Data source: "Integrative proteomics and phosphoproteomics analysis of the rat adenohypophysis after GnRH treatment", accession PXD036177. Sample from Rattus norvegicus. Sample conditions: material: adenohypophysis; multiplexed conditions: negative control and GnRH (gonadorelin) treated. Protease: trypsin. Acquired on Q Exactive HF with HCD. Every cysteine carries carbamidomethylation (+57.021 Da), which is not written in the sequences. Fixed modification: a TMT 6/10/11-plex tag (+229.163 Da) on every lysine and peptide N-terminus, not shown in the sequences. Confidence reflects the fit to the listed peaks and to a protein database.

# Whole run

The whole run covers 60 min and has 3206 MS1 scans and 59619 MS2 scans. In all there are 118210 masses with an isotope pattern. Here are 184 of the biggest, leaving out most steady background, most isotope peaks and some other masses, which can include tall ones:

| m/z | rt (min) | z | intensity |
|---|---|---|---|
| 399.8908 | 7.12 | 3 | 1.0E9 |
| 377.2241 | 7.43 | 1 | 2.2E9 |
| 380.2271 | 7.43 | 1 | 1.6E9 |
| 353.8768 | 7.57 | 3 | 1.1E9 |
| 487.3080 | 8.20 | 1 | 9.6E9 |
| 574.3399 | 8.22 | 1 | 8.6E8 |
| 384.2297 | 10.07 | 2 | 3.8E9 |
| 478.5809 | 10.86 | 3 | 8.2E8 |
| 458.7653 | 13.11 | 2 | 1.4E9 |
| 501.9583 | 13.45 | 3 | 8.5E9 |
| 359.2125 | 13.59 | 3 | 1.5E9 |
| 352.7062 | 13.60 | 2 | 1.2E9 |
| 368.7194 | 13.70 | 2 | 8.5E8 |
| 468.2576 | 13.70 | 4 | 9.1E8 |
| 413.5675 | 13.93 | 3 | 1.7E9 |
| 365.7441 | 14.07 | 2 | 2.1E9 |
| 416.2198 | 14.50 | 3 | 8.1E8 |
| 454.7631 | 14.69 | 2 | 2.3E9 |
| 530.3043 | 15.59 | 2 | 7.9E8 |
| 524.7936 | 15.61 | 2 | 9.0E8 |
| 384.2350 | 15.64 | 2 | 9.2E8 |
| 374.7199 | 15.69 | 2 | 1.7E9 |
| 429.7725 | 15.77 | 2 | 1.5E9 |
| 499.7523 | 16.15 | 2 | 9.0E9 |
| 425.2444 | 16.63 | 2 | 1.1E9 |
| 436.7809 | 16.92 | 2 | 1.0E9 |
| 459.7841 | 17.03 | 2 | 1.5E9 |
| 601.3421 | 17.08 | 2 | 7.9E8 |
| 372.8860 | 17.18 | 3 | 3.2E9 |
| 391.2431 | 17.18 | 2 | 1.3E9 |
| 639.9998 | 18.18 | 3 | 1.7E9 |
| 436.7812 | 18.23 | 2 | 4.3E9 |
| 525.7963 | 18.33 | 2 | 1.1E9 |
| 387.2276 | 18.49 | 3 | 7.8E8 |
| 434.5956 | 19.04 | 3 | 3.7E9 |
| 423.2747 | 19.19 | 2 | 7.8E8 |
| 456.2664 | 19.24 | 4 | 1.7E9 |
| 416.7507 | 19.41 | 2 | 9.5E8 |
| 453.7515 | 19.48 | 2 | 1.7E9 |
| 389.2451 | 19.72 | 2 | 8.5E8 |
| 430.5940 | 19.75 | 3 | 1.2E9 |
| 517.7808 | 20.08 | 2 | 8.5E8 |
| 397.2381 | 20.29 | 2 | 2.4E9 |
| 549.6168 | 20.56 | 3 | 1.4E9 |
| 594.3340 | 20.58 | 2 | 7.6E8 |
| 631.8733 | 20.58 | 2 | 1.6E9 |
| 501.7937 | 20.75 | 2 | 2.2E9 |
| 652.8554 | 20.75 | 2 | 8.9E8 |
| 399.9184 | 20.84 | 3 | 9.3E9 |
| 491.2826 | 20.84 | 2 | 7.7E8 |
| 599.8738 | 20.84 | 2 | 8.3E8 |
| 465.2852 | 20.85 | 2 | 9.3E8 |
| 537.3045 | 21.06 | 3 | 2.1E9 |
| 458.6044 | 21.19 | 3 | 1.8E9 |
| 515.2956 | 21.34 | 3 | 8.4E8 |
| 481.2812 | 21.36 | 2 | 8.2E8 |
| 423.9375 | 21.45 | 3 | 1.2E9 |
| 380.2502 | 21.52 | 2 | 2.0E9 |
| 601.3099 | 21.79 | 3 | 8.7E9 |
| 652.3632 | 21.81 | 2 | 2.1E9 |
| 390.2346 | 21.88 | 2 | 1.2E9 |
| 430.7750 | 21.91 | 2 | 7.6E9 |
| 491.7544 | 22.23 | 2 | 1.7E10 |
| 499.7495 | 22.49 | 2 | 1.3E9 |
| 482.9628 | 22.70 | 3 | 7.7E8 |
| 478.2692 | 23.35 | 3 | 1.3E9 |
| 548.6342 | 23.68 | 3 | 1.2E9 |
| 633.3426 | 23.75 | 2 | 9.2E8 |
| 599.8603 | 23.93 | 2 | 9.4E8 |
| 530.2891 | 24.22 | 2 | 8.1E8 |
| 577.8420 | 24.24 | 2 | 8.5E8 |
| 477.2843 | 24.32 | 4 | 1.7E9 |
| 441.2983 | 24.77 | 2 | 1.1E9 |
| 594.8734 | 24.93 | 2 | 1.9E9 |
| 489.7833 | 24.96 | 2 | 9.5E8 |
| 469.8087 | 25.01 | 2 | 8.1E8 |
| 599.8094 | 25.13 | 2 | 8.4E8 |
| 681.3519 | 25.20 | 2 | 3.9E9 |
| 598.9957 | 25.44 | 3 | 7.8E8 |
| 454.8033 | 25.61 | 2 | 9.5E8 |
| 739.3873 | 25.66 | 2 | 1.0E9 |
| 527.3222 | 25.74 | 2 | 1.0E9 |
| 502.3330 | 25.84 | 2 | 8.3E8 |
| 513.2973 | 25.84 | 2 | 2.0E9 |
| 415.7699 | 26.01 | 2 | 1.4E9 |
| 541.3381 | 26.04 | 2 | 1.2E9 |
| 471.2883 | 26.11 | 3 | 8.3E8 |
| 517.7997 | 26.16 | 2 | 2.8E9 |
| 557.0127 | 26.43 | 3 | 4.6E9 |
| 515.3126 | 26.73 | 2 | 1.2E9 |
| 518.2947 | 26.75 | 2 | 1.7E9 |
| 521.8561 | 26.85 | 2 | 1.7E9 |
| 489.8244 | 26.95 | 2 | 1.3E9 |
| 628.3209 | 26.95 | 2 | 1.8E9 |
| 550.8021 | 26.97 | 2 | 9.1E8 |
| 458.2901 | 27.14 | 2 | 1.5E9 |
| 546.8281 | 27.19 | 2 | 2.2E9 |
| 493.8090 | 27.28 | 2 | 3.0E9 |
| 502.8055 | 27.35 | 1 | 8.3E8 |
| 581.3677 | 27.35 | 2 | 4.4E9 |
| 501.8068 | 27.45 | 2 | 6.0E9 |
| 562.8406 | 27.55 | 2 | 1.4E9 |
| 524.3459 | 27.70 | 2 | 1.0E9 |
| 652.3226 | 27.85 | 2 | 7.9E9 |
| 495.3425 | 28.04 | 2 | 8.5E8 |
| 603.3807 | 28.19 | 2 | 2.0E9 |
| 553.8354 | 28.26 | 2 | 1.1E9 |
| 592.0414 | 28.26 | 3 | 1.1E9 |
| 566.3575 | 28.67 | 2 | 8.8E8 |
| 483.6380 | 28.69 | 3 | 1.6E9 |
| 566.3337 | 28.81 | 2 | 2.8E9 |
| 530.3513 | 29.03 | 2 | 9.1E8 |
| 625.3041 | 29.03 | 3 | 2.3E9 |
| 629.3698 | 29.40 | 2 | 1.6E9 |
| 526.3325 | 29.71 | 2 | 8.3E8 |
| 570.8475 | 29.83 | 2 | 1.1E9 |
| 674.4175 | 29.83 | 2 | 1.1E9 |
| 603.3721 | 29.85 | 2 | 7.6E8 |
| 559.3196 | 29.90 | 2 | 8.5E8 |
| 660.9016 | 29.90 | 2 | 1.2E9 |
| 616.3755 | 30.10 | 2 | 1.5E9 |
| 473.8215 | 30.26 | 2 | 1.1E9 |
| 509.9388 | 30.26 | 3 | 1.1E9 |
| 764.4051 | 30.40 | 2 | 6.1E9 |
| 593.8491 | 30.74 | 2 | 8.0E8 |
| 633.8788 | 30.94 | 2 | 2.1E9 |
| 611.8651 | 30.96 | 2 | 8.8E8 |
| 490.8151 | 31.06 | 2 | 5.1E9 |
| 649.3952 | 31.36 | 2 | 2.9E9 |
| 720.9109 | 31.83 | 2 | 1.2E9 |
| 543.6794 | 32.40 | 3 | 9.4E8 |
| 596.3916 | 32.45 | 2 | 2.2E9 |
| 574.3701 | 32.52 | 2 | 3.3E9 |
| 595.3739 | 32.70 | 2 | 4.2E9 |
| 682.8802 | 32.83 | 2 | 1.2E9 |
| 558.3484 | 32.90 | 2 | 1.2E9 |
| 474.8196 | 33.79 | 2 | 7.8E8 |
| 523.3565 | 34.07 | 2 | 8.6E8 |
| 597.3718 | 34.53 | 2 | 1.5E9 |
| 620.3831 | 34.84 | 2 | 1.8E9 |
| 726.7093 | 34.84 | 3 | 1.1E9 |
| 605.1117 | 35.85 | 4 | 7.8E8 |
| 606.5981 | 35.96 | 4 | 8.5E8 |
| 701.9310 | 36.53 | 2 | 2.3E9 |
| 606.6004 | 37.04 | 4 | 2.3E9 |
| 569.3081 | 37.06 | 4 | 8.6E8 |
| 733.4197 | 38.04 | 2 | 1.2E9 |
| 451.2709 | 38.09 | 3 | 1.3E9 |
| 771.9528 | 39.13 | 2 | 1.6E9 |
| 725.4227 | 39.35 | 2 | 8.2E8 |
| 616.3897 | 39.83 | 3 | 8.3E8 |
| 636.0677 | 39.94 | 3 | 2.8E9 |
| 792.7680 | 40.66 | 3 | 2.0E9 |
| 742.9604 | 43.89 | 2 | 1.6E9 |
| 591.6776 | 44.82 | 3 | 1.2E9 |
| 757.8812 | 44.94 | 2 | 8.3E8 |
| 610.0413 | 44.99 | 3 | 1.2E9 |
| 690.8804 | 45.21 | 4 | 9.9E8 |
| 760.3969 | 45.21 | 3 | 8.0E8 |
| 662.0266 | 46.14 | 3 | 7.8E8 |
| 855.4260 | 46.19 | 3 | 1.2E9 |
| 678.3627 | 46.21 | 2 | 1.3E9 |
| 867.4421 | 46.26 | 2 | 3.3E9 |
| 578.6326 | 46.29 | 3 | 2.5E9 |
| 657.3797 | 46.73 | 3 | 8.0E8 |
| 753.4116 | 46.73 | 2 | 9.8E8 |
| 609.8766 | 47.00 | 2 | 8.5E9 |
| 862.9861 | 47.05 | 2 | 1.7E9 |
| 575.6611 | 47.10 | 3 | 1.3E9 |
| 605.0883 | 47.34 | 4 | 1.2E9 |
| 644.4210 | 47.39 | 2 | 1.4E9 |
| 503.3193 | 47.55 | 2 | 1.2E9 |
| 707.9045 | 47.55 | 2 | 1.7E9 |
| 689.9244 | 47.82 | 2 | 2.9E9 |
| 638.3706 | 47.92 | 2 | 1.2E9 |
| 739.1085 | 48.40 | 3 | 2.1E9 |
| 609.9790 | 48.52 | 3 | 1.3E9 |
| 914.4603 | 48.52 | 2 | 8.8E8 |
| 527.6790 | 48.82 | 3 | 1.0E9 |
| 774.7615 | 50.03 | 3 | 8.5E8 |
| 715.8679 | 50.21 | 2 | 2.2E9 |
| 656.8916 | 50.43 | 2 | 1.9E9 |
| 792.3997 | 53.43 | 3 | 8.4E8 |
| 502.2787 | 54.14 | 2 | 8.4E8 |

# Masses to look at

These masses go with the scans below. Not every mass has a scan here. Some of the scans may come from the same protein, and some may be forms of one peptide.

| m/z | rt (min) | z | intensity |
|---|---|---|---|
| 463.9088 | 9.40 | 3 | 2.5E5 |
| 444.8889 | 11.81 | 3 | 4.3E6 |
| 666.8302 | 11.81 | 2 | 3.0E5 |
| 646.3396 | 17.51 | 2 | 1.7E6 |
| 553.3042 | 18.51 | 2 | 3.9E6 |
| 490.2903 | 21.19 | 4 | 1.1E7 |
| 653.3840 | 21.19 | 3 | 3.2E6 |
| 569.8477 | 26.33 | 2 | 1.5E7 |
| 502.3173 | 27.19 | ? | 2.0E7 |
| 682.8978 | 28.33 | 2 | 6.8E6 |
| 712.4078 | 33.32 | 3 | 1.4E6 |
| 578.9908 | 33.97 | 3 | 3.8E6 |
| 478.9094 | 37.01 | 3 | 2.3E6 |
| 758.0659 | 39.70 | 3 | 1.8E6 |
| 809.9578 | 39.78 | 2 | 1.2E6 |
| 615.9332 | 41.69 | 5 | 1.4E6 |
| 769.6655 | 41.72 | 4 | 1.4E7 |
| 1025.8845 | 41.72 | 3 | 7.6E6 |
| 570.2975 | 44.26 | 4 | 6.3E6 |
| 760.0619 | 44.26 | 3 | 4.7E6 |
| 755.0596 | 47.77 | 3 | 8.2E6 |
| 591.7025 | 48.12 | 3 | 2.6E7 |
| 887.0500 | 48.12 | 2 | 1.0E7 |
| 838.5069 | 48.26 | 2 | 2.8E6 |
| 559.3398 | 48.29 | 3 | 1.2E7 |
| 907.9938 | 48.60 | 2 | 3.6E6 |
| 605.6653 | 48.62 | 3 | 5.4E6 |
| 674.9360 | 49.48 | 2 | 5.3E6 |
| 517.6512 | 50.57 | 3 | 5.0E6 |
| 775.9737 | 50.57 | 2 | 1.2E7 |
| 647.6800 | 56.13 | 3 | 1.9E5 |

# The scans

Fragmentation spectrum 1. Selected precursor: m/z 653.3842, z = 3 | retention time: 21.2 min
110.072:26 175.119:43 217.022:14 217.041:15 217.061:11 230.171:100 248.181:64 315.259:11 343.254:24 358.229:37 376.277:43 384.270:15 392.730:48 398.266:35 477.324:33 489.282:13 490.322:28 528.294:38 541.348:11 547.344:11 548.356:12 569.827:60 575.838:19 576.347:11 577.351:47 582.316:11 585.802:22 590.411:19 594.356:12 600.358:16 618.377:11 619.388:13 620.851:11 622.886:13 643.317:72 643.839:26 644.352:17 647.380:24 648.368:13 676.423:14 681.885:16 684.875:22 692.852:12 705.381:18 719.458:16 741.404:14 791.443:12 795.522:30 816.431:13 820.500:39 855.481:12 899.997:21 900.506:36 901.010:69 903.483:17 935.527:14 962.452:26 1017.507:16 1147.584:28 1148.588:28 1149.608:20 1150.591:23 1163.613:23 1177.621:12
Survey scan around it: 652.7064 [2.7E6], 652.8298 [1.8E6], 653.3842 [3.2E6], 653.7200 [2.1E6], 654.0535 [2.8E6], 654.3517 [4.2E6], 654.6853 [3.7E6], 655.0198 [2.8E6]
Peptide matches:
- AKHPMDTEITK | very strong
Protein: AP-2 complex subunit alpha-2 (Ap2a2, P18484)
Matched peaks: {"imm(H)": 110.072, "whole tag": 230.171, "y1": 376.277, "b3++": 398.266, "y2": 477.324, "b6++": 569.827, "y8++": 582.316, "y3": 590.411, "precursor-H2O+++": 647.380, "b8++": 684.875, "y4": 719.458, "b9++": 741.404, "b3": 795.522, "y5": 820.500, "y6": 935.527, "y8": 1163.613}
Another precursor seems to contribute: LAGESESNLR, charge 2, m/z 652.86; its peaks: y1 175.119, y4 489.282, b4 600.358, b6 816.431, y9 962.452, b8 1017.507

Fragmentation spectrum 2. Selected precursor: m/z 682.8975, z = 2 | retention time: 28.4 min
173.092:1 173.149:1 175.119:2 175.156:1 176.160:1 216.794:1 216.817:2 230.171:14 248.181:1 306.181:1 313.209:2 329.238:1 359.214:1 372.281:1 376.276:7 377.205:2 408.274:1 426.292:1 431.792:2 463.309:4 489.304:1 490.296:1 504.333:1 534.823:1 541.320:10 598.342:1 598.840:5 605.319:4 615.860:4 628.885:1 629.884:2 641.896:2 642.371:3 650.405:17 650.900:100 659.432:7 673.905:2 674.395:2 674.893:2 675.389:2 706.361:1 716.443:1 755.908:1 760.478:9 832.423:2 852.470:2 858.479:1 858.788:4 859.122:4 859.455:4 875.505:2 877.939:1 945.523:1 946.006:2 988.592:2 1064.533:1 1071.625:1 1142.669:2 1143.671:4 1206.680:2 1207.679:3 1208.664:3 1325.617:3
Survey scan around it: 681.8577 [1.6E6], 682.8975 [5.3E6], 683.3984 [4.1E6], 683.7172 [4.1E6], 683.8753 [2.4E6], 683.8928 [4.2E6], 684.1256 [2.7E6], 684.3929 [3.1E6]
Peptide matches:
- M[Oxidation]LDTPVSK | very strong
Protein: MIA SH3 domain ER export factor 3 (Mia3, A0ABK0LMS4)
Matched peaks: {"whole tag": 230.171, "y1": 376.276, "b1": 377.205, "b2-CH4SO": 426.292, "y2": 463.309, "b2": 490.296, "b3-CH4SO": 541.320, "b3": 605.319, "b4-CH4SO": 642.371, "precursor-CH4SO++": 650.900, "y4": 659.432, "b4": 706.361, "y5": 760.478, "y6-NH3": 858.479, "y6": 875.505, "y7": 988.592}

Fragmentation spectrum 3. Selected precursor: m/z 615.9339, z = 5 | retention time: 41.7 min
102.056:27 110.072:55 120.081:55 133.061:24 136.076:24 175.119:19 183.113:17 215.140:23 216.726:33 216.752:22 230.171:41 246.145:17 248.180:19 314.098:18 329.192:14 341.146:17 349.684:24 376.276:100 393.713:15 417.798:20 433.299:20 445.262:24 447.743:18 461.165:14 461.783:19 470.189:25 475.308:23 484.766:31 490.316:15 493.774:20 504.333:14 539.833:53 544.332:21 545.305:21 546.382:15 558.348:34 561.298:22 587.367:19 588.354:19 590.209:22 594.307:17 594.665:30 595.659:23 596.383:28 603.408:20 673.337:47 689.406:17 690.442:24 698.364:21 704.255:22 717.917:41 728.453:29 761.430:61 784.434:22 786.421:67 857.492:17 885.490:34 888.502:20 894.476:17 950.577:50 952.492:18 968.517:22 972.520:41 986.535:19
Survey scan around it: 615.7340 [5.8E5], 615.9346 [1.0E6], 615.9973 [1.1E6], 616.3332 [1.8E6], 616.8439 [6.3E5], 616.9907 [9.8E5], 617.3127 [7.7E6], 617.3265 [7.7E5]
Peptide matches:
- NTLGLEDPGGEEISGGELEDTKK | very strong
Protein: MIA SH3 domain ER export factor 3 (Mia3, A0ABK0LMS4)
Matched peaks: {"imm(E)": 102.056, "whole tag": 230.171, "int. PGGE": 341.146, "y1": 376.276, "y3++": 417.798, "b2": 445.262, "int. PGGEE": 470.189, "y4++": 475.308, "y5++": 539.833, "b3": 558.348, "y6-H2O++": 587.367, "y8++": 689.406, "y9++": 717.917, "b5": 728.453, "y10++": 761.430, "b6": 857.492, "b7": 972.520}

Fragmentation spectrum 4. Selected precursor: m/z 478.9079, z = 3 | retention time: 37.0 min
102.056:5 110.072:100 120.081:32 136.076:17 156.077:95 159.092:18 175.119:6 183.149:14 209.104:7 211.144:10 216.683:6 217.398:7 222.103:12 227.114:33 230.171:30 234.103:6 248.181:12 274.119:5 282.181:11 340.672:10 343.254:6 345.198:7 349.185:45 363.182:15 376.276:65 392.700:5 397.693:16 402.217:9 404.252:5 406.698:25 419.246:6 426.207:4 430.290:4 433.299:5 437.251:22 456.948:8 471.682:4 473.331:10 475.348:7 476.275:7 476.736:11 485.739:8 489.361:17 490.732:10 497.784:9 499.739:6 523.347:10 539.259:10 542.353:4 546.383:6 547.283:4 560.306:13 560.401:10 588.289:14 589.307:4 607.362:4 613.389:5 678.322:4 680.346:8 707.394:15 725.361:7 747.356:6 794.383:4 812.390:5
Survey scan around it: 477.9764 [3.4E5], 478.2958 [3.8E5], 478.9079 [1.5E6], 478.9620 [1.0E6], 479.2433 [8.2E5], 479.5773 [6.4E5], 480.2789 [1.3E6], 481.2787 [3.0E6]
Peptide matches:
- DGWHSWPIAH | very strong
Protein: Hemopexin (Hpx, P20059)
Matched peaks: {"imm(H)": 110.072, "y1": 156.077, "imm(W)": 159.092, "int. PI-CO": 183.149, "y2-H2O": 209.104, "int. PI": 211.144, "y2": 227.114, "whole tag": 230.171, "int. SW": 274.119, "int. PIA": 282.181, "b1": 345.198, "b4++": 363.182, "b5-H2O++": 397.693, "b2": 402.217, "b5++": 406.698, "y4": 437.251, "b6-H2O++": 490.732, "b6++": 499.739, "b7-H2O++": 539.259, "a3": 560.306, "b4": 725.361, "b5-H2O": 794.383, "b5": 812.390}

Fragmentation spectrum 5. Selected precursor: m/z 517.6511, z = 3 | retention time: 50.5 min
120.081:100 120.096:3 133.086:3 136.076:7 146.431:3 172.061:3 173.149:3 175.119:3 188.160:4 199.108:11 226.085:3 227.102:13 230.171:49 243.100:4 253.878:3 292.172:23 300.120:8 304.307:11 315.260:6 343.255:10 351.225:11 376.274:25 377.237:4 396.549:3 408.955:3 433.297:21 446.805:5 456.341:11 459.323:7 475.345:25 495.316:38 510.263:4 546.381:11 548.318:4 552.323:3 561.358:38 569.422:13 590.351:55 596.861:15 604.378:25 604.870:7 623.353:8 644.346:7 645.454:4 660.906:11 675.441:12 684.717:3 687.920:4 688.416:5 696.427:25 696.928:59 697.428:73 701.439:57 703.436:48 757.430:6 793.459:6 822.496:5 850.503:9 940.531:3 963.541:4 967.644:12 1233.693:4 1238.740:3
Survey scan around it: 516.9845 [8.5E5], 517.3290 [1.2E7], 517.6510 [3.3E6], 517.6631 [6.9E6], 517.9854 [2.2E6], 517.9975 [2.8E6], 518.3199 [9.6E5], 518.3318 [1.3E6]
Peptide matches:
- FVNLFPEVK | very strong
Protein: AP-2 complex subunit alpha-2 (Ap2a2, P18484)
Matched peaks: {"imm(F)": 120.081, "whole tag": 230.171, "y4++": 351.225, "y1": 376.274, "b1": 377.237, "y2": 475.345, "b3": 590.351, "a4": 675.441, "y4": 701.439, "b4": 703.436, "b5": 850.503}

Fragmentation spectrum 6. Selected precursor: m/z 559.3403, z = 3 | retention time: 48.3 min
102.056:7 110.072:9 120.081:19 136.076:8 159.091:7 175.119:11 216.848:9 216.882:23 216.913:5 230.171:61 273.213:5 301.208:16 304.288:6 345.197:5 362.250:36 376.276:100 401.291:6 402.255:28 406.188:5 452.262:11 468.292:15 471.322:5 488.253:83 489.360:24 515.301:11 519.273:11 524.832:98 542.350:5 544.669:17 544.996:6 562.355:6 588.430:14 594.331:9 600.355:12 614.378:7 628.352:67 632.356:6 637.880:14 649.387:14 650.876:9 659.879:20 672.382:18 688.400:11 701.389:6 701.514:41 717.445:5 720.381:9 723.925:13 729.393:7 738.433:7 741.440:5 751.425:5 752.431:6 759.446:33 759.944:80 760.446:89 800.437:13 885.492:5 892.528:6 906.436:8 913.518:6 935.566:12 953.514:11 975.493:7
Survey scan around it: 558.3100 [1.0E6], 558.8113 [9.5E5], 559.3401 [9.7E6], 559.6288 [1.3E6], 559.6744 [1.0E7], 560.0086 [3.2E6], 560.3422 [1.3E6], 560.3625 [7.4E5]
Peptide matches:
- ATPEIPDIVLK with a sodium ion in place of a proton (+21.982 Da) (unlocalised) | strong
Protein: MIA SH3 domain ER export factor 3 (Mia3, A0ABK0LMS4)
Matched peaks: {"imm(E)": 102.056, "whole tag": 230.171, "a1": 273.213, "b1": 301.208, "y1": 376.276, "b2": 402.255, "y6++": 468.292, "y2": 489.360, "y7++": 524.832, "y3": 588.430, "a4": 600.355, "b4": 628.352, "y9++": 637.880, "y10++": 688.400, "y4": 701.514, "b5": 741.440, "y6": 935.566, "b7": 975.493}

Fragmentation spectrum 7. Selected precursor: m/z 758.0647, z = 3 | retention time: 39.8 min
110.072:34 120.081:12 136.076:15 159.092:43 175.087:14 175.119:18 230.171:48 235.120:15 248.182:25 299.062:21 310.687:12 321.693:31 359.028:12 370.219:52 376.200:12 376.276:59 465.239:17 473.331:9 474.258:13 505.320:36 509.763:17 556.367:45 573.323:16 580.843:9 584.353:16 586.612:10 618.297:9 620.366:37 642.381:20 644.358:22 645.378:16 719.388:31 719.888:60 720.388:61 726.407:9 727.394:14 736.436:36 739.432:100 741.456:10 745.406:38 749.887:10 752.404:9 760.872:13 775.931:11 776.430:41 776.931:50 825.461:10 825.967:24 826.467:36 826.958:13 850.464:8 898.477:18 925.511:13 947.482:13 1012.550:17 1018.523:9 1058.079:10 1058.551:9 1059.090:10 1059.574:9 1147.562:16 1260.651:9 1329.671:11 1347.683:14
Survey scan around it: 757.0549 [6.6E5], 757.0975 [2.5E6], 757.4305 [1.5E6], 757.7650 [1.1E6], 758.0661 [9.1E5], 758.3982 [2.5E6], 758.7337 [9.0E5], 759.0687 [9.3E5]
Peptide matches:
- SGAQATW[Oxidation]AELSWPHEK | strong
Protein: Hemopexin (Hpx, P20059)
Matched peaks: {"imm(H)": 110.072, "imm(W)": 159.092, "whole tag": 230.171, "y3++": 321.693, "y4++": 370.219, "y1": 376.276, "y2": 505.320, "b4": 573.323, "y3": 642.381, "b5": 644.358, "b6-H2O": 727.394, "y4": 739.432, "b6": 745.406, "y5": 925.511, "b7": 947.482, "y6": 1012.550, "b8": 1018.523, "b9": 1147.562, "b10": 1260.651, "b11-H2O": 1329.671, "b11": 1347.683}

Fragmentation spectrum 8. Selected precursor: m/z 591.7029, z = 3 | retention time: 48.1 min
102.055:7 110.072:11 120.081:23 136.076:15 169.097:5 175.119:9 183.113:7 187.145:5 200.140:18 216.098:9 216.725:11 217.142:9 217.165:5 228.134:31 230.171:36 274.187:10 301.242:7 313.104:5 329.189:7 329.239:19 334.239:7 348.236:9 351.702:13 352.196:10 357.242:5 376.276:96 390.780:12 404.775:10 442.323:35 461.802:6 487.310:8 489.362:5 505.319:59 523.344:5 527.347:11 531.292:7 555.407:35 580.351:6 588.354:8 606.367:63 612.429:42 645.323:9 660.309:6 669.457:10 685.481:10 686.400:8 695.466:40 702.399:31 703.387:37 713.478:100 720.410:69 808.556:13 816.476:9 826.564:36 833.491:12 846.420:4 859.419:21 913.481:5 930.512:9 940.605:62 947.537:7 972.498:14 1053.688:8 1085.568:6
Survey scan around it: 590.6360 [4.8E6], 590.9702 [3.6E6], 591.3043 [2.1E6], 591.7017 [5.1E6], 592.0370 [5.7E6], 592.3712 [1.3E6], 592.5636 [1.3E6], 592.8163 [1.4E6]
Peptide matches:
- VILGTLNLNTEK | very strong
Protein: MIA SH3 domain ER export factor 3 (Mia3, A0ABK0LMS4)
Matched peaks: {"imm(E)": 102.055, "int. LN-CO": 200.140, "int. NT": 216.098, "int. LN": 228.134, "whole tag": 230.171, "a1": 301.242, "b1": 329.239, "y4-H2O++": 351.702, "y4-NH3++": 352.196, "y1": 376.276, "b2": 442.323, "y2-H2O": 487.310, "y2": 505.319, "b3": 555.407, "y3-H2O": 588.354, "y3": 606.367, "b4": 612.429, "a5": 685.481, "b5-H2O": 695.466, "y4-H2O": 702.399, "y4-NH3": 703.387, "b5": 713.478, "y4": 720.410, "b6-H2O": 808.556, "b6": 826.564, "y5": 833.491, "y6-NH3": 930.512, "b7": 940.605, "y6": 947.537, "b8": 1053.688}

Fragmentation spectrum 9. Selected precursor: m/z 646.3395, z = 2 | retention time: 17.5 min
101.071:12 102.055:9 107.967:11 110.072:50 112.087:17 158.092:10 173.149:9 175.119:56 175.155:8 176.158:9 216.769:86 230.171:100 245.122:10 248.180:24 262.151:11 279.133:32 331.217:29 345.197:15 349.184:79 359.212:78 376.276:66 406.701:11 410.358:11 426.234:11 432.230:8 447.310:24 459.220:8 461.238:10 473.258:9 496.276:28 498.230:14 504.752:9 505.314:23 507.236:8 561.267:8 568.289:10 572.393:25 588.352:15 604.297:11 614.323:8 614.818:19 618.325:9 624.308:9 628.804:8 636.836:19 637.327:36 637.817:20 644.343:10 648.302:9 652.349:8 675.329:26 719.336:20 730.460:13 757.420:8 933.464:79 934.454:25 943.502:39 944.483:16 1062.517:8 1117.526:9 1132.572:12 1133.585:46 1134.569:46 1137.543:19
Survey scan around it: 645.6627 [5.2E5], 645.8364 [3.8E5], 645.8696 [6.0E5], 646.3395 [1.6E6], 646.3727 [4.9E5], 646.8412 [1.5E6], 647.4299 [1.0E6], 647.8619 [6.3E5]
Peptide matches:
- EPTSIADSSR | very strong
Protein: Palmitoyltransferase ZDHHC5 (Zdhhc5, Q2THW7)
Matched peaks: {"imm(E)": 102.055, "imm(R-NH3)": 112.087, "y1-NH3": 158.092, "y1": 175.119, "whole tag": 230.171, "y2-NH3": 245.122, "y2": 262.151, "a1": 331.217, "y3": 349.184, "b1": 359.212, "precursor-H2O++": 637.327, "precursor-NH3++": 637.817, "b4": 644.343, "b5": 757.420, "y9": 933.464, "b7": 943.502}

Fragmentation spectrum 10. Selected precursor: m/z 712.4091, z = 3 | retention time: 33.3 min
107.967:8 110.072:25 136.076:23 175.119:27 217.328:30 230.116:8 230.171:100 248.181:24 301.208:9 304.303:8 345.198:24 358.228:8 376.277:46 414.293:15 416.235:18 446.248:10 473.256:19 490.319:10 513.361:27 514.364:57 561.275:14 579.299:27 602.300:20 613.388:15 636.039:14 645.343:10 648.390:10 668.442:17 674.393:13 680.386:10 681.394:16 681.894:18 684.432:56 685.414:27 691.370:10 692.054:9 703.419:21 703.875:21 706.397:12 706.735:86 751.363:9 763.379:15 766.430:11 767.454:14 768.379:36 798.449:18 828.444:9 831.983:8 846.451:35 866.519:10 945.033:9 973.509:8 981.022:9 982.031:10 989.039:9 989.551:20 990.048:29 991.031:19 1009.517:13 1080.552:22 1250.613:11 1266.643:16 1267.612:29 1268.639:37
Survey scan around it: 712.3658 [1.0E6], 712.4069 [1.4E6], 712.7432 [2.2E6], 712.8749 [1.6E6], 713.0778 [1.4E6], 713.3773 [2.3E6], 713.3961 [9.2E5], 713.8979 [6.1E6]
Peptide matches:
- QDEPVIVKPMPGRPN | weak
Protein: MIA SH3 domain ER export factor 3 (Mia3, A0ABK0LMS4), if the peptide is right
Matched peaks: {"y2": 230.116, "whole tag": 230.171, "b1": 358.228, "b2": 473.256, "b3": 602.300, "b8++": 684.432, "precursor-H2O+++": 706.397, "precursor-NH3+++": 706.735, "y7-NH3": 751.363, "y12++": 767.454, "y7": 768.379, "y13++": 831.983, "b13-NH3++": 945.033}

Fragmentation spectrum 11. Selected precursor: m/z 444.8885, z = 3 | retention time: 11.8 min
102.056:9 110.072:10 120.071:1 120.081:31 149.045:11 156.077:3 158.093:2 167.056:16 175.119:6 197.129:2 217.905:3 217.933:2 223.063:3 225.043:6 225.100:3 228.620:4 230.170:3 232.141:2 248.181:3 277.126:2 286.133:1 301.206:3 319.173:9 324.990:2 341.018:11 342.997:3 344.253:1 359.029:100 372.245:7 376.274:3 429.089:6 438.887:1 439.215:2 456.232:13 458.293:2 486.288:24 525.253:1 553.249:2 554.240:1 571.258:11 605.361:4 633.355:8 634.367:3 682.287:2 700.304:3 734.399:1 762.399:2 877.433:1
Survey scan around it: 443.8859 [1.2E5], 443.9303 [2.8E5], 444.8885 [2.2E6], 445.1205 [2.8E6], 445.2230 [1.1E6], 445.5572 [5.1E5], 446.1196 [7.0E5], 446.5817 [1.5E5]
Peptide matches:
- AANFEN[Deamidated]HSGR | very strong
Protein: Vinculin (Vcl, P85972)
Matched peaks: {"imm(E)": 102.056, "imm(H)": 110.072, "imm(F)": 120.081, "y1-NH3": 158.093, "y1": 175.119, "int. HS": 225.100, "y4++": 228.620, "whole tag": 230.170, "y2": 232.141, "y5-H2O++": 277.126, "y5++": 286.133, "b1": 301.206, "y3": 319.173, "a2": 344.253, "b2": 372.245, "precursor-H2O+++": 438.887, "precursor-NH3+++": 439.215, "y4": 456.232, "a3": 458.293, "b3": 486.288, "y5-H2O": 553.249, "y5": 571.258, "a4": 605.361, "b4": 633.355, "y6-H2O": 682.287, "y6": 700.304, "a5": 734.399, "b5": 762.399, "b6": 877.433}

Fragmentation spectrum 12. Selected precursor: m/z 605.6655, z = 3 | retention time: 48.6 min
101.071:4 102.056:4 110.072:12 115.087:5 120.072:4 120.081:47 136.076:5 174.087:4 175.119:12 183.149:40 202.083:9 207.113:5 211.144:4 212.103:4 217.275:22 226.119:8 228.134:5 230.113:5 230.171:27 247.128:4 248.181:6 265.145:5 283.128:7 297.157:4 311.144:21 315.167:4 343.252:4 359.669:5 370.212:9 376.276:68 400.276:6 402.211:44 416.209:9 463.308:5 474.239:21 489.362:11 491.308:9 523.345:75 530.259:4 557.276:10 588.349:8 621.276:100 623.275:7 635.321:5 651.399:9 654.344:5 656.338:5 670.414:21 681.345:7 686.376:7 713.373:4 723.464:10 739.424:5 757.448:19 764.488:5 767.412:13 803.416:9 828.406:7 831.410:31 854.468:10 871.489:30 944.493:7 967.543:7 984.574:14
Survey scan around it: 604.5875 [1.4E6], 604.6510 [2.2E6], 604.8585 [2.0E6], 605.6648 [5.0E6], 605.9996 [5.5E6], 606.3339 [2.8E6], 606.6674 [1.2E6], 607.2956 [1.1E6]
Peptide matches:
- EDM[Oxidation]PIINSFFK | very strong
Protein: MIA SH3 domain ER export factor 3 (Mia3, A0ABK0LMS4)
Matched peaks: {"imm(E)": 102.056, "imm(F)": 120.081, "int. NS-CO": 174.087, "int. PI-CO": 183.149, "int. NS": 202.083, "int. PI": 211.144, "int. IN": 228.134, "whole tag": 230.171, "int. INS-H2O": 297.157, "int. INS": 315.167, "y1": 376.276, "b2": 474.239, "y2": 523.345, "b3-CH4SO": 557.276, "b3": 621.276, "y3": 670.414, "y4": 757.448, "b5-CH4SO": 767.412, "a5": 803.416, "b5": 831.410, "y5-NH3": 854.468, "y5": 871.489, "b6": 944.493, "y6-NH3": 967.543, "y6": 984.574}

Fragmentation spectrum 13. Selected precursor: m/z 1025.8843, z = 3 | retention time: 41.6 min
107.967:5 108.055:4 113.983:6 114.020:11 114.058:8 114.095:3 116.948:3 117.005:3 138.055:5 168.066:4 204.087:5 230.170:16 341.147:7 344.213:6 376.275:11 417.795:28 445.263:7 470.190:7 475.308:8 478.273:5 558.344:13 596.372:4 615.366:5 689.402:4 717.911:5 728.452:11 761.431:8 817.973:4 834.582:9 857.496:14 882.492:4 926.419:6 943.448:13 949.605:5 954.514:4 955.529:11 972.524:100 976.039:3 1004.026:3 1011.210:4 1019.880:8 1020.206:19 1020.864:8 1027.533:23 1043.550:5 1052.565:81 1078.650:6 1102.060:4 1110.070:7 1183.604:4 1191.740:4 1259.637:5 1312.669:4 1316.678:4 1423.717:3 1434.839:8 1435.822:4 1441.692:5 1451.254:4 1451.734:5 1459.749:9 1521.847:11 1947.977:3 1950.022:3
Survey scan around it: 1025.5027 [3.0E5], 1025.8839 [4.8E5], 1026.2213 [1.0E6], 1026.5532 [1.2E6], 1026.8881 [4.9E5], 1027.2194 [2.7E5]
Same neutral mass as scan 3, at another charge and at about the same time. Shared peaks include that scan's b6, b7, y1, y3++, y4++, y8++, y9++ and y10++.
Peptide matches:
- NTLGLEDPGGEEISGGELEDTKK | very strong
Protein: MIA SH3 domain ER export factor 3 (Mia3, A0ABK0LMS4)
Matched peaks: {"whole tag": 230.170, "int. PGGE": 341.147, "b1": 344.213, "y1": 376.275, "y3++": 417.795, "b2": 445.263, "int. PGGEE": 470.190, "y4++": 475.308, "b3": 558.344, "y6++": 596.372, "b4": 615.366, "y8++": 689.402, "y9++": 717.911, "b5": 728.452, "y10++": 761.431, "y11++": 817.973, "y3": 834.582, "b6": 857.496, "y12++": 882.492, "y4": 949.605, "b7-H2O": 954.514, "b7": 972.524, "y15++": 1004.026, "precursor-H2O+++": 1019.880, "precursor-NH3+++": 1020.206, "y16-H2O++": 1043.550, "y16++": 1052.565, "y5": 1078.650, "y17++": 1110.070, "b10": 1183.604, "y6": 1191.740, "y20++": 1259.637, "b11": 1312.669, "y9": 1434.839, "b12": 1441.692, "y10": 1521.847, "y14": 1950.022}

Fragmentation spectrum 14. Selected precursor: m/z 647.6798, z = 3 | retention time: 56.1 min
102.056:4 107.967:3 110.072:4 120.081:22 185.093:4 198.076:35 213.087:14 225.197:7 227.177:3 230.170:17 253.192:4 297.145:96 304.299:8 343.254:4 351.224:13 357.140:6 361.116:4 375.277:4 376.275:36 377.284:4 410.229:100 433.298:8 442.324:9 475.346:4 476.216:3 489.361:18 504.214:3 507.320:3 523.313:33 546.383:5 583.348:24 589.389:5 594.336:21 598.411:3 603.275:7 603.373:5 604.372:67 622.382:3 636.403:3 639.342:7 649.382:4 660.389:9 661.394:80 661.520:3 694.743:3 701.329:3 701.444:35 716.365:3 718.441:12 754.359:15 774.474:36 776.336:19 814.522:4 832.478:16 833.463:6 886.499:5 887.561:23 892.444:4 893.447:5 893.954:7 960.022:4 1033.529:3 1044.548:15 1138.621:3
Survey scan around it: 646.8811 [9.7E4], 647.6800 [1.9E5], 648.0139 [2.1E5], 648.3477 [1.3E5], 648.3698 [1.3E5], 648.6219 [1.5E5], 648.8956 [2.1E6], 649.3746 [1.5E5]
Peptide matches: unassigned

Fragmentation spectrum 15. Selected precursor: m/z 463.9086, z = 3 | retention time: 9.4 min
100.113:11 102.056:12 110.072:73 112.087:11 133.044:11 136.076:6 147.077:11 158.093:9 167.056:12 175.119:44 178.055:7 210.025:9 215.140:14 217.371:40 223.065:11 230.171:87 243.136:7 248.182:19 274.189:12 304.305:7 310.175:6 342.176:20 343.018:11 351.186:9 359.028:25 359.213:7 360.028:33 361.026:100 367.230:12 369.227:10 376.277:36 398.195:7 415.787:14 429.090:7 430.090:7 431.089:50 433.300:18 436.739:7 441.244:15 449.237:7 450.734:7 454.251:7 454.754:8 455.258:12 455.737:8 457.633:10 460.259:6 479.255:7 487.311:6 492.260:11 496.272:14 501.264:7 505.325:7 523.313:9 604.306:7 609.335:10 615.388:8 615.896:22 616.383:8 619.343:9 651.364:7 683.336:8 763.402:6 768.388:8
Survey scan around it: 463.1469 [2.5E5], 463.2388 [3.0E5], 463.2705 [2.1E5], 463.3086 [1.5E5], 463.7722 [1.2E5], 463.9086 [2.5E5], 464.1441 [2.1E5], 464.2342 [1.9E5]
Peptide matches:
- HQNPGHTLEAG | weak
Protein: N-acylglucosamine 2-epimerase (Renbp, P51607), if the peptide is right
Matched peaks: {"imm(E)": 102.056, "imm(H)": 110.072, "y2": 147.077, "whole tag": 230.171, "b1": 367.230, "b6++": 450.734, "b7-H2O++": 492.260, "b7++": 501.264, "b3": 609.335, "b5": 763.402}

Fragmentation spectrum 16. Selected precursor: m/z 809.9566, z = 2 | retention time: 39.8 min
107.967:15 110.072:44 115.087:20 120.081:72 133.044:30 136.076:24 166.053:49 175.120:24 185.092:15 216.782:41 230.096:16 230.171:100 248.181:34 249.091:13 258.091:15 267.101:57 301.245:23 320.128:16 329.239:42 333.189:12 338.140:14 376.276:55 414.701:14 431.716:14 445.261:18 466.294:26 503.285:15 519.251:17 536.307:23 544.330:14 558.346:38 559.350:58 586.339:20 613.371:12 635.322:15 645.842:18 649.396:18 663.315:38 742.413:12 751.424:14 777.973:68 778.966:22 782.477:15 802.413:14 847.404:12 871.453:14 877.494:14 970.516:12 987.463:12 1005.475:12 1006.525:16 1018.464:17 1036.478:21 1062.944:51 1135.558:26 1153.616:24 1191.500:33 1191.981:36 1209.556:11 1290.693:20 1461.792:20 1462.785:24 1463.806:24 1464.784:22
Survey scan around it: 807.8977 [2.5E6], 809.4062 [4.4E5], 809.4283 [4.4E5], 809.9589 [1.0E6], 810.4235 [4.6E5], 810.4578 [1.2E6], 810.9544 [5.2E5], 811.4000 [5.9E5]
Peptide matches:
- VHFEEVLCK | very strong
Protein: Protein Niban 2 (Niban2, B4F7E8)
Matched peaks: {"imm(H)": 110.072, "imm(F)": 120.081, "imm(C(cam))": 133.044, "whole tag": 230.171, "a1": 301.245, "b1": 329.239, "y1": 376.276, "b2": 466.294, "y2": 536.307, "b3": 613.371, "y8++": 645.842, "y3": 649.396, "b4": 742.413, "b5": 871.453, "y5": 877.494, "b6": 970.516, "y6": 1006.525, "y7": 1153.616, "y8": 1290.693}

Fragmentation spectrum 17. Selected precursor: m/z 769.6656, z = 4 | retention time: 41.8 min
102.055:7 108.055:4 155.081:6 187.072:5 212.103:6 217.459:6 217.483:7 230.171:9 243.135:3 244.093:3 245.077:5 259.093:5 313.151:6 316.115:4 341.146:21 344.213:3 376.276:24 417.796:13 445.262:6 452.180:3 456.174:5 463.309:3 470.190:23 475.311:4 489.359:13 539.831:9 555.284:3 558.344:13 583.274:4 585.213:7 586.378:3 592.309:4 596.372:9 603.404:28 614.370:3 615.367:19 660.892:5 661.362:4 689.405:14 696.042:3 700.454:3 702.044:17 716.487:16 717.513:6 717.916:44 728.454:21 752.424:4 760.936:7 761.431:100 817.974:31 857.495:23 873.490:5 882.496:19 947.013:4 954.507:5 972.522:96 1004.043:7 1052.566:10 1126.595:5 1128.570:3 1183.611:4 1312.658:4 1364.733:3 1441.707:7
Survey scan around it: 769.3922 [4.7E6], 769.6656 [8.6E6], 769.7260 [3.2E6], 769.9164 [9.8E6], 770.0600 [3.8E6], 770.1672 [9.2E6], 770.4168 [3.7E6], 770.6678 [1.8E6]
The same neutral mass as scan 3, at another charge and at about the same time. Recurring here: scan 3's b7, y1, y3++, y4++, y5++, y8++, y9++ and y10++.
Peptide matches:
- NTLGLEDPGGEEISGGELEDTKK | very strong
Protein: MIA SH3 domain ER export factor 3 (Mia3, A0ABK0LMS4)
Matched peaks: {"imm(E)": 102.055, "int. PG": 155.081, "int. GE": 187.072, "int. PGG": 212.103, "whole tag": 230.171, "int. LE": 243.135, "int. GGE": 244.093, "int. ED": 245.077, "int. EE": 259.093, "int. GEE": 316.115, "int. PGGE": 341.146, "b1": 344.213, "y1": 376.276, "y3++": 417.796, "b2": 445.262, "int. PGGEE": 470.190, "y4++": 475.311, "y5++": 539.831, "b3": 558.344, "int. PGGEEI": 583.274, "y6++": 596.372, "b4": 615.367, "y7++": 660.892, "y8++": 689.405, "a5": 700.454, "y16+++": 702.044, "y9++": 717.916, "b5": 728.454, "y10-H2O++": 752.424, "y10++": 761.431, "y11++": 817.974, "b6": 857.495, "y12-H2O++": 873.490, "y12++": 882.496, "y13++": 947.013, "b7-H2O": 954.507, "b7": 972.522, "y15++": 1004.043, "y16++": 1052.566, "b9": 1126.595, "b10": 1183.611, "b11": 1312.658, "b12": 1441.707}

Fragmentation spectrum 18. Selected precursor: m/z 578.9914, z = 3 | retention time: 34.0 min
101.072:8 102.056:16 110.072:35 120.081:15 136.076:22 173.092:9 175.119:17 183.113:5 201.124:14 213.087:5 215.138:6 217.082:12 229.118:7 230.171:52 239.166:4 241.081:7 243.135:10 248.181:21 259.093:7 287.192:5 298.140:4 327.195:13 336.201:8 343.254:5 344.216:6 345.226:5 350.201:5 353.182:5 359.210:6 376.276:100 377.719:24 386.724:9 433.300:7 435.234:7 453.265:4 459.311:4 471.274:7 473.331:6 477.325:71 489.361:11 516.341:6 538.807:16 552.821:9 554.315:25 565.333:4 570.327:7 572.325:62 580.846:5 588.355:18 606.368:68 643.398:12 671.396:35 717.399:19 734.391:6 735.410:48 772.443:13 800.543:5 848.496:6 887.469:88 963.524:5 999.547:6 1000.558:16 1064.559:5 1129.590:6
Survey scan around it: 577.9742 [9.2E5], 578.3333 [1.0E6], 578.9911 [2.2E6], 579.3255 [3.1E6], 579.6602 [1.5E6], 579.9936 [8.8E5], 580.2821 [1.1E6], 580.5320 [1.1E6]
Peptide matches:
- GPSTVTDLEETK | very strong
Protein: AP-2 complex subunit alpha-2 (Ap2a2, P18484)
Matched peaks: {"imm(E)": 102.056, "int. TV-H2O": 183.113, "int. TV": 201.124, "int. LE-CO": 215.138, "int. TD": 217.082, "int. DL": 229.118, "whole tag": 230.171, "y2++": 239.166, "int. EE-H2O": 241.081, "int. LE": 243.135, "int. EE": 259.093, "b1": 287.192, "y1": 376.276, "b3-H2O": 453.265, "y2-H2O": 459.311, "b3": 471.274, "y2": 477.325, "b4-H2O": 554.315, "b4": 572.325, "y3-H2O": 588.355, "y3": 606.368, "a5": 643.398, "b5": 671.396, "y4-H2O": 717.399, "y4": 735.410, "b6": 772.443, "y5": 848.496, "b7": 887.469, "y6": 963.524, "b8": 1000.558, "b9": 1129.590}

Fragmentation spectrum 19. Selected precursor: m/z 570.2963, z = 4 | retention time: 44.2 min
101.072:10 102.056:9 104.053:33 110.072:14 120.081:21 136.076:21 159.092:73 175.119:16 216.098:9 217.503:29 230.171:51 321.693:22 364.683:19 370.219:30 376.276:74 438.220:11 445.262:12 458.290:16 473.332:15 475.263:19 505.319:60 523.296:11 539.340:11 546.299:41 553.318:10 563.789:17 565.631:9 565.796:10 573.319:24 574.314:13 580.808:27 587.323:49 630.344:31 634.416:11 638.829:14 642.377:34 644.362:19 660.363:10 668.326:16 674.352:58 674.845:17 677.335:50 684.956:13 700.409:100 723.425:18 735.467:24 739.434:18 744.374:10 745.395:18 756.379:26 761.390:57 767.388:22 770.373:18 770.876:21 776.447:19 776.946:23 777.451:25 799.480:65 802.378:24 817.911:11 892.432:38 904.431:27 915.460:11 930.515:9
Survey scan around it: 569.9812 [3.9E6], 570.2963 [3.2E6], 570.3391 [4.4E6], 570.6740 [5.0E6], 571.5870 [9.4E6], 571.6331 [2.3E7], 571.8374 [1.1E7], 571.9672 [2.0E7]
Against scan 7, this peptide measures about 5.98 Da heavier. Recurring here: scan 7's b4, b5, y1, y2, y3, y3++, y4 and y4++.
Peptide matches:
- SGAQATWAELSWPHEK, carrying a sodium ion in place of a proton (+21.982 Da) at an undetermined site | strong
Protein: Hemopexin (Hpx, P20059)
Matched peaks: {"imm(Q)": 101.072, "imm(E)": 102.056, "imm(H)": 110.072, "imm(W)": 159.092, "whole tag": 230.171, "y3++": 321.693, "y4++": 370.219, "y1": 376.276, "b3": 445.262, "y2": 505.319, "precursor-H2O++++": 565.796, "b4": 573.319, "y8++": 638.829, "y3": 642.377, "b5": 644.362, "y9++": 674.352, "y4": 739.434, "y10++": 767.388, "y11++": 817.911}

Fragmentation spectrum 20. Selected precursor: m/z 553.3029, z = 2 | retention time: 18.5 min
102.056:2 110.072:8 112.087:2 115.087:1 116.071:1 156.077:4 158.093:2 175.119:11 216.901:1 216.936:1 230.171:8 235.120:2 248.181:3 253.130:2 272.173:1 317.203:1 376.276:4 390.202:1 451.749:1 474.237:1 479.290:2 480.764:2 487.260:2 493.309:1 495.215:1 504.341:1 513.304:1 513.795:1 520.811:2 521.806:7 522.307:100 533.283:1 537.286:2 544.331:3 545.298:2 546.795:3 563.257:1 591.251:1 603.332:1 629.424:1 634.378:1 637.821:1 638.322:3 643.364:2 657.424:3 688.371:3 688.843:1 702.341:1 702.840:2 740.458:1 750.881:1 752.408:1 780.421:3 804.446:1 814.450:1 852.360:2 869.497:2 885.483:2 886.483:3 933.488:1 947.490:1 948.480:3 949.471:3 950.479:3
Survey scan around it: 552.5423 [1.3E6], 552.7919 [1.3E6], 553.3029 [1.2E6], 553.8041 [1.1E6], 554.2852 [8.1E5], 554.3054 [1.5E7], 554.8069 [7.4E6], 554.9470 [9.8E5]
Peptide matches:
- CIANVGSR | weak
Protein: AP-2 complex subunit alpha-2 (Ap2a2, P18484), if the peptide is right
Matched peaks: {"imm(R-NH3)": 112.087, "y1-NH3": 158.093, "y1": 175.119, "whole tag": 230.171, "b1": 390.202, "y6": 603.332, "b4": 688.371}

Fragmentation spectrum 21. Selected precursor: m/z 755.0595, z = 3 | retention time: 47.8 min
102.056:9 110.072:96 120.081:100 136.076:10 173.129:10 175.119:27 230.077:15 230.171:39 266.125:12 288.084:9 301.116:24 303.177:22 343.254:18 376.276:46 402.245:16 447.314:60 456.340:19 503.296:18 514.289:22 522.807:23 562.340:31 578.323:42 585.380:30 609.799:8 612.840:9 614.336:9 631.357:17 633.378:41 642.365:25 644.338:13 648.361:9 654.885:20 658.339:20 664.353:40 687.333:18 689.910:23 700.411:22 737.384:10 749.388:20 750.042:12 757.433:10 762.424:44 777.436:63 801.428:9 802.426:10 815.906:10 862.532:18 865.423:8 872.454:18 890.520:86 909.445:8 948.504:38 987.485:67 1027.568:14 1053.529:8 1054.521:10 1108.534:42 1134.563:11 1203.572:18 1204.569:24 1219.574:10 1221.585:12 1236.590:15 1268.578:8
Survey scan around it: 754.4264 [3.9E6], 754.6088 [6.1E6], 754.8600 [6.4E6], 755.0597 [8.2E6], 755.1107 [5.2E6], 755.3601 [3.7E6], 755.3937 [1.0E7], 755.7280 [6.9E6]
Peptide matches:
- SFAELLHQCWEADAK | very strong
Protein: Mitogen-activated protein kinase kinase kinase 20 (Map3k20, D4AE17)
Matched peaks: {"imm(E)": 102.056, "imm(H)": 110.072, "imm(F)": 120.081, "whole tag": 230.171, "int. HQ": 266.125, "y1": 376.276, "y2": 447.314, "b7++": 514.289, "y3": 562.340, "b8++": 578.323, "y8-H2O++": 609.799, "y4": 633.378, "b9++": 658.339, "b4": 664.353, "y9++": 687.333, "precursor-NH3+++": 749.388, "y5": 762.424, "b5": 777.436, "b11++": 815.906, "a6": 862.532, "b6": 890.520, "y6": 948.504, "y7": 1108.534, "y8-NH3": 1219.574, "y8": 1236.590}
Another precursor seems to contribute: LLEDGDDFSLNDALDSSNSM[Oxidation]QTVQR, charge 4, m/z 754.61; its peaks: y1 175.119, y2 303.177, y3 402.245, b2 456.340, y4 503.296, b3 585.380, y5 631.357, b4 700.411, b5 757.433, y7 865.423, b6 872.454, b7 987.485, b9 1221.585

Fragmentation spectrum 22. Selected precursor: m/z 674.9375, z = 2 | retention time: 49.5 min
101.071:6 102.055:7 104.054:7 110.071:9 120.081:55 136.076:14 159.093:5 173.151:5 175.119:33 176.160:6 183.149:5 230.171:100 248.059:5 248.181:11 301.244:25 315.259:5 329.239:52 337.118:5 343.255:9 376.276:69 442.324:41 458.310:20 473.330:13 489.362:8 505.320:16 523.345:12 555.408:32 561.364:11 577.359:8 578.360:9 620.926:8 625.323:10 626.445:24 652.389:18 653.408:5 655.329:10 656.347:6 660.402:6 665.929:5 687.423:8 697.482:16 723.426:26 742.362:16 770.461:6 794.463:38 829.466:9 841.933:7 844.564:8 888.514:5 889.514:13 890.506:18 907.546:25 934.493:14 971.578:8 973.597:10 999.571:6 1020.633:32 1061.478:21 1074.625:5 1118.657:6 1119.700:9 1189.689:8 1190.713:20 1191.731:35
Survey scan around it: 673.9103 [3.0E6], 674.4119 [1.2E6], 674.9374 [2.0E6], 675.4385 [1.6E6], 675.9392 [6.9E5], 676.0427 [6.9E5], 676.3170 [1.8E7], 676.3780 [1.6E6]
Peptide matches: not identified

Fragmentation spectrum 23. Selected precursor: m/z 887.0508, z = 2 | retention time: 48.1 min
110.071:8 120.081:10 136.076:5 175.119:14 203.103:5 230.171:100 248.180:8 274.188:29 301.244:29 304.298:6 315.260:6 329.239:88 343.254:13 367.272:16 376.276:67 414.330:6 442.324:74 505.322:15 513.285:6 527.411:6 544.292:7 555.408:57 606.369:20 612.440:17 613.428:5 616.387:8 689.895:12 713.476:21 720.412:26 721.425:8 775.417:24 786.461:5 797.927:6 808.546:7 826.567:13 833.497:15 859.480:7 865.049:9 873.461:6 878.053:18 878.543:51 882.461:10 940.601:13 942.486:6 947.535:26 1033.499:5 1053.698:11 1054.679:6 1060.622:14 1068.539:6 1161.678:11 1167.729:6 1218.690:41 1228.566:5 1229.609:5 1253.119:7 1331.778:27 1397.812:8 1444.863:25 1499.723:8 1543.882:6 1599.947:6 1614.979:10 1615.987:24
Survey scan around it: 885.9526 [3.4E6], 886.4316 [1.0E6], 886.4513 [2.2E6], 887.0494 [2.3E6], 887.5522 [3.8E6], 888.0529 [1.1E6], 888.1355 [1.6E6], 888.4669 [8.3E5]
Same neutral mass as scan 8, in a different charge state and at about the same time. Recurring here: that scan's b7, b8, y1, y2, y3, y4, y5 and y6.
Peptide matches:
- VILGTLNLNTEK | very strong
Protein: MIA SH3 domain ER export factor 3 (Mia3, A0ABK0LMS4)
Matched peaks: {"whole tag": 230.171, "a1": 301.244, "b1": 329.239, "y1": 376.276, "a2": 414.330, "b2": 442.324, "y2": 505.322, "a3": 527.411, "b3": 555.408, "y3": 606.369, "b5": 713.476, "y4": 720.412, "b6-H2O": 808.546, "b6": 826.567, "y5": 833.497, "precursor-H2O++": 878.053, "precursor-NH3++": 878.543, "b7": 940.601, "y6": 947.535, "b8": 1053.698, "y7": 1060.622, "y8": 1161.678, "b9": 1167.729, "y9": 1218.690, "y10": 1331.778, "b11": 1397.812, "y11": 1444.863}

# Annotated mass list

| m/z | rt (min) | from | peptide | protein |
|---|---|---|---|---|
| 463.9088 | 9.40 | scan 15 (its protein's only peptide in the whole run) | HQNPGHTLEAG (only a guess) | Renbp, if the peptide is right (rests on one peptide) |
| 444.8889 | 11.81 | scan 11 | AANFEN[Deamidated]HSGR | Vcl |
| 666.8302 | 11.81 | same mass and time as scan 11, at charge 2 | AANFEN[Deamidated]HSGR | Vcl |
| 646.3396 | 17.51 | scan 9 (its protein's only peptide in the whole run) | EPTSIADSSR | Zdhhc5 (rests on one peptide) |
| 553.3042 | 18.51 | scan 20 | CIANVGSR (uncertain) | Ap2a2, if the peptide is right |
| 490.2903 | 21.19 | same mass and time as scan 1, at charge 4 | AKHPMDTEITK | Ap2a2 |
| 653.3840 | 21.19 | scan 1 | AKHPMDTEITK | Ap2a2 |
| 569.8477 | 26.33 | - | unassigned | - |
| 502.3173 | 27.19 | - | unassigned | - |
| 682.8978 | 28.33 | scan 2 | M[Oxidation]LDTPVSK | Mia3 |
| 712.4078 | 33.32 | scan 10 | QDEPVIVKPMPGRPN (only a guess) | Mia3, if the peptide is right |
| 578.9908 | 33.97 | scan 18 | GPSTVTDLEETK | Ap2a2 |
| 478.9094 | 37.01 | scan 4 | DGWHSWPIAH | Hpx |
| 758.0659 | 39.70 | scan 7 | SGAQATW[Oxidation]AELSWPHEK | Hpx |
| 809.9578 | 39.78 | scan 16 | VHFEEVLCK | Niban2 |
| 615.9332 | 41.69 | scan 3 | NTLGLEDPGGEEISGGELEDTKK | Mia3 |
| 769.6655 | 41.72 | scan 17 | NTLGLEDPGGEEISGGELEDTKK | Mia3 |
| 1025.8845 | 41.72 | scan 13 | NTLGLEDPGGEEISGGELEDTKK | Mia3 |
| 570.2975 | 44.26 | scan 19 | SGAQATWAELSWPHEK plus a sodium ion in place of a proton (+21.982 Da), site not determined | Hpx |
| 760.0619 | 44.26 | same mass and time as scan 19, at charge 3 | SGAQATWAELSWPHEK plus a sodium ion in place of a proton (+21.982 Da), site not determined | Hpx |
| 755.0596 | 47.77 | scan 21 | SFAELLHQCWEADAK | Map3k20 |
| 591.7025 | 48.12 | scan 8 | VILGTLNLNTEK | Mia3 |
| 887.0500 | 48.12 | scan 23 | VILGTLNLNTEK | Mia3 |
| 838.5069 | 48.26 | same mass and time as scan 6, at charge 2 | ATPEIPDIVLK with a sodium ion in place of a proton (+21.982 Da) (unlocalised) | Mia3 |
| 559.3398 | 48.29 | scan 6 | ATPEIPDIVLK with a sodium ion in place of a proton (+21.982 Da) (unlocalised) | Mia3 |
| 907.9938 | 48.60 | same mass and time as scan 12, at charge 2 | EDM[Oxidation]PIINSFFK | Mia3 |
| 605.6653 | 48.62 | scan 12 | EDM[Oxidation]PIINSFFK | Mia3 |
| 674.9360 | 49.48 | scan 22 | unassigned | - |
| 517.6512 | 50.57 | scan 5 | FVNLFPEVK | Ap2a2 |
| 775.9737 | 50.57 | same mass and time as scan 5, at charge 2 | FVNLFPEVK | Ap2a2 |
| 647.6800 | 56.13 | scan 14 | unassigned | - |

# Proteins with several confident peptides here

- Scans 1, 5 and 18: 3 peptides of AP-2 complex subunit alpha-2 (Ap2a2, P18484). These scans cover residues 547-555, 620-631 and 856-866 of its 938 residues. Scan 20 may belong here too.
- Scans 2, 3, 6, 8, 12, 13, 17 and 23: 5 peptides of MIA SH3 domain ER export factor 3 (Mia3, A0ABK0LMS4). These scans cover residues 751-762, 850-872, 894-904, 908-918 and 981-988 of its 1968 residues. Scan 10 may belong here too.
- Scans 4, 7 and 19: 2 peptides of Hemopexin (Hpx, P20059). These scans cover residues 288-297 and 385-400 of its 460 residues.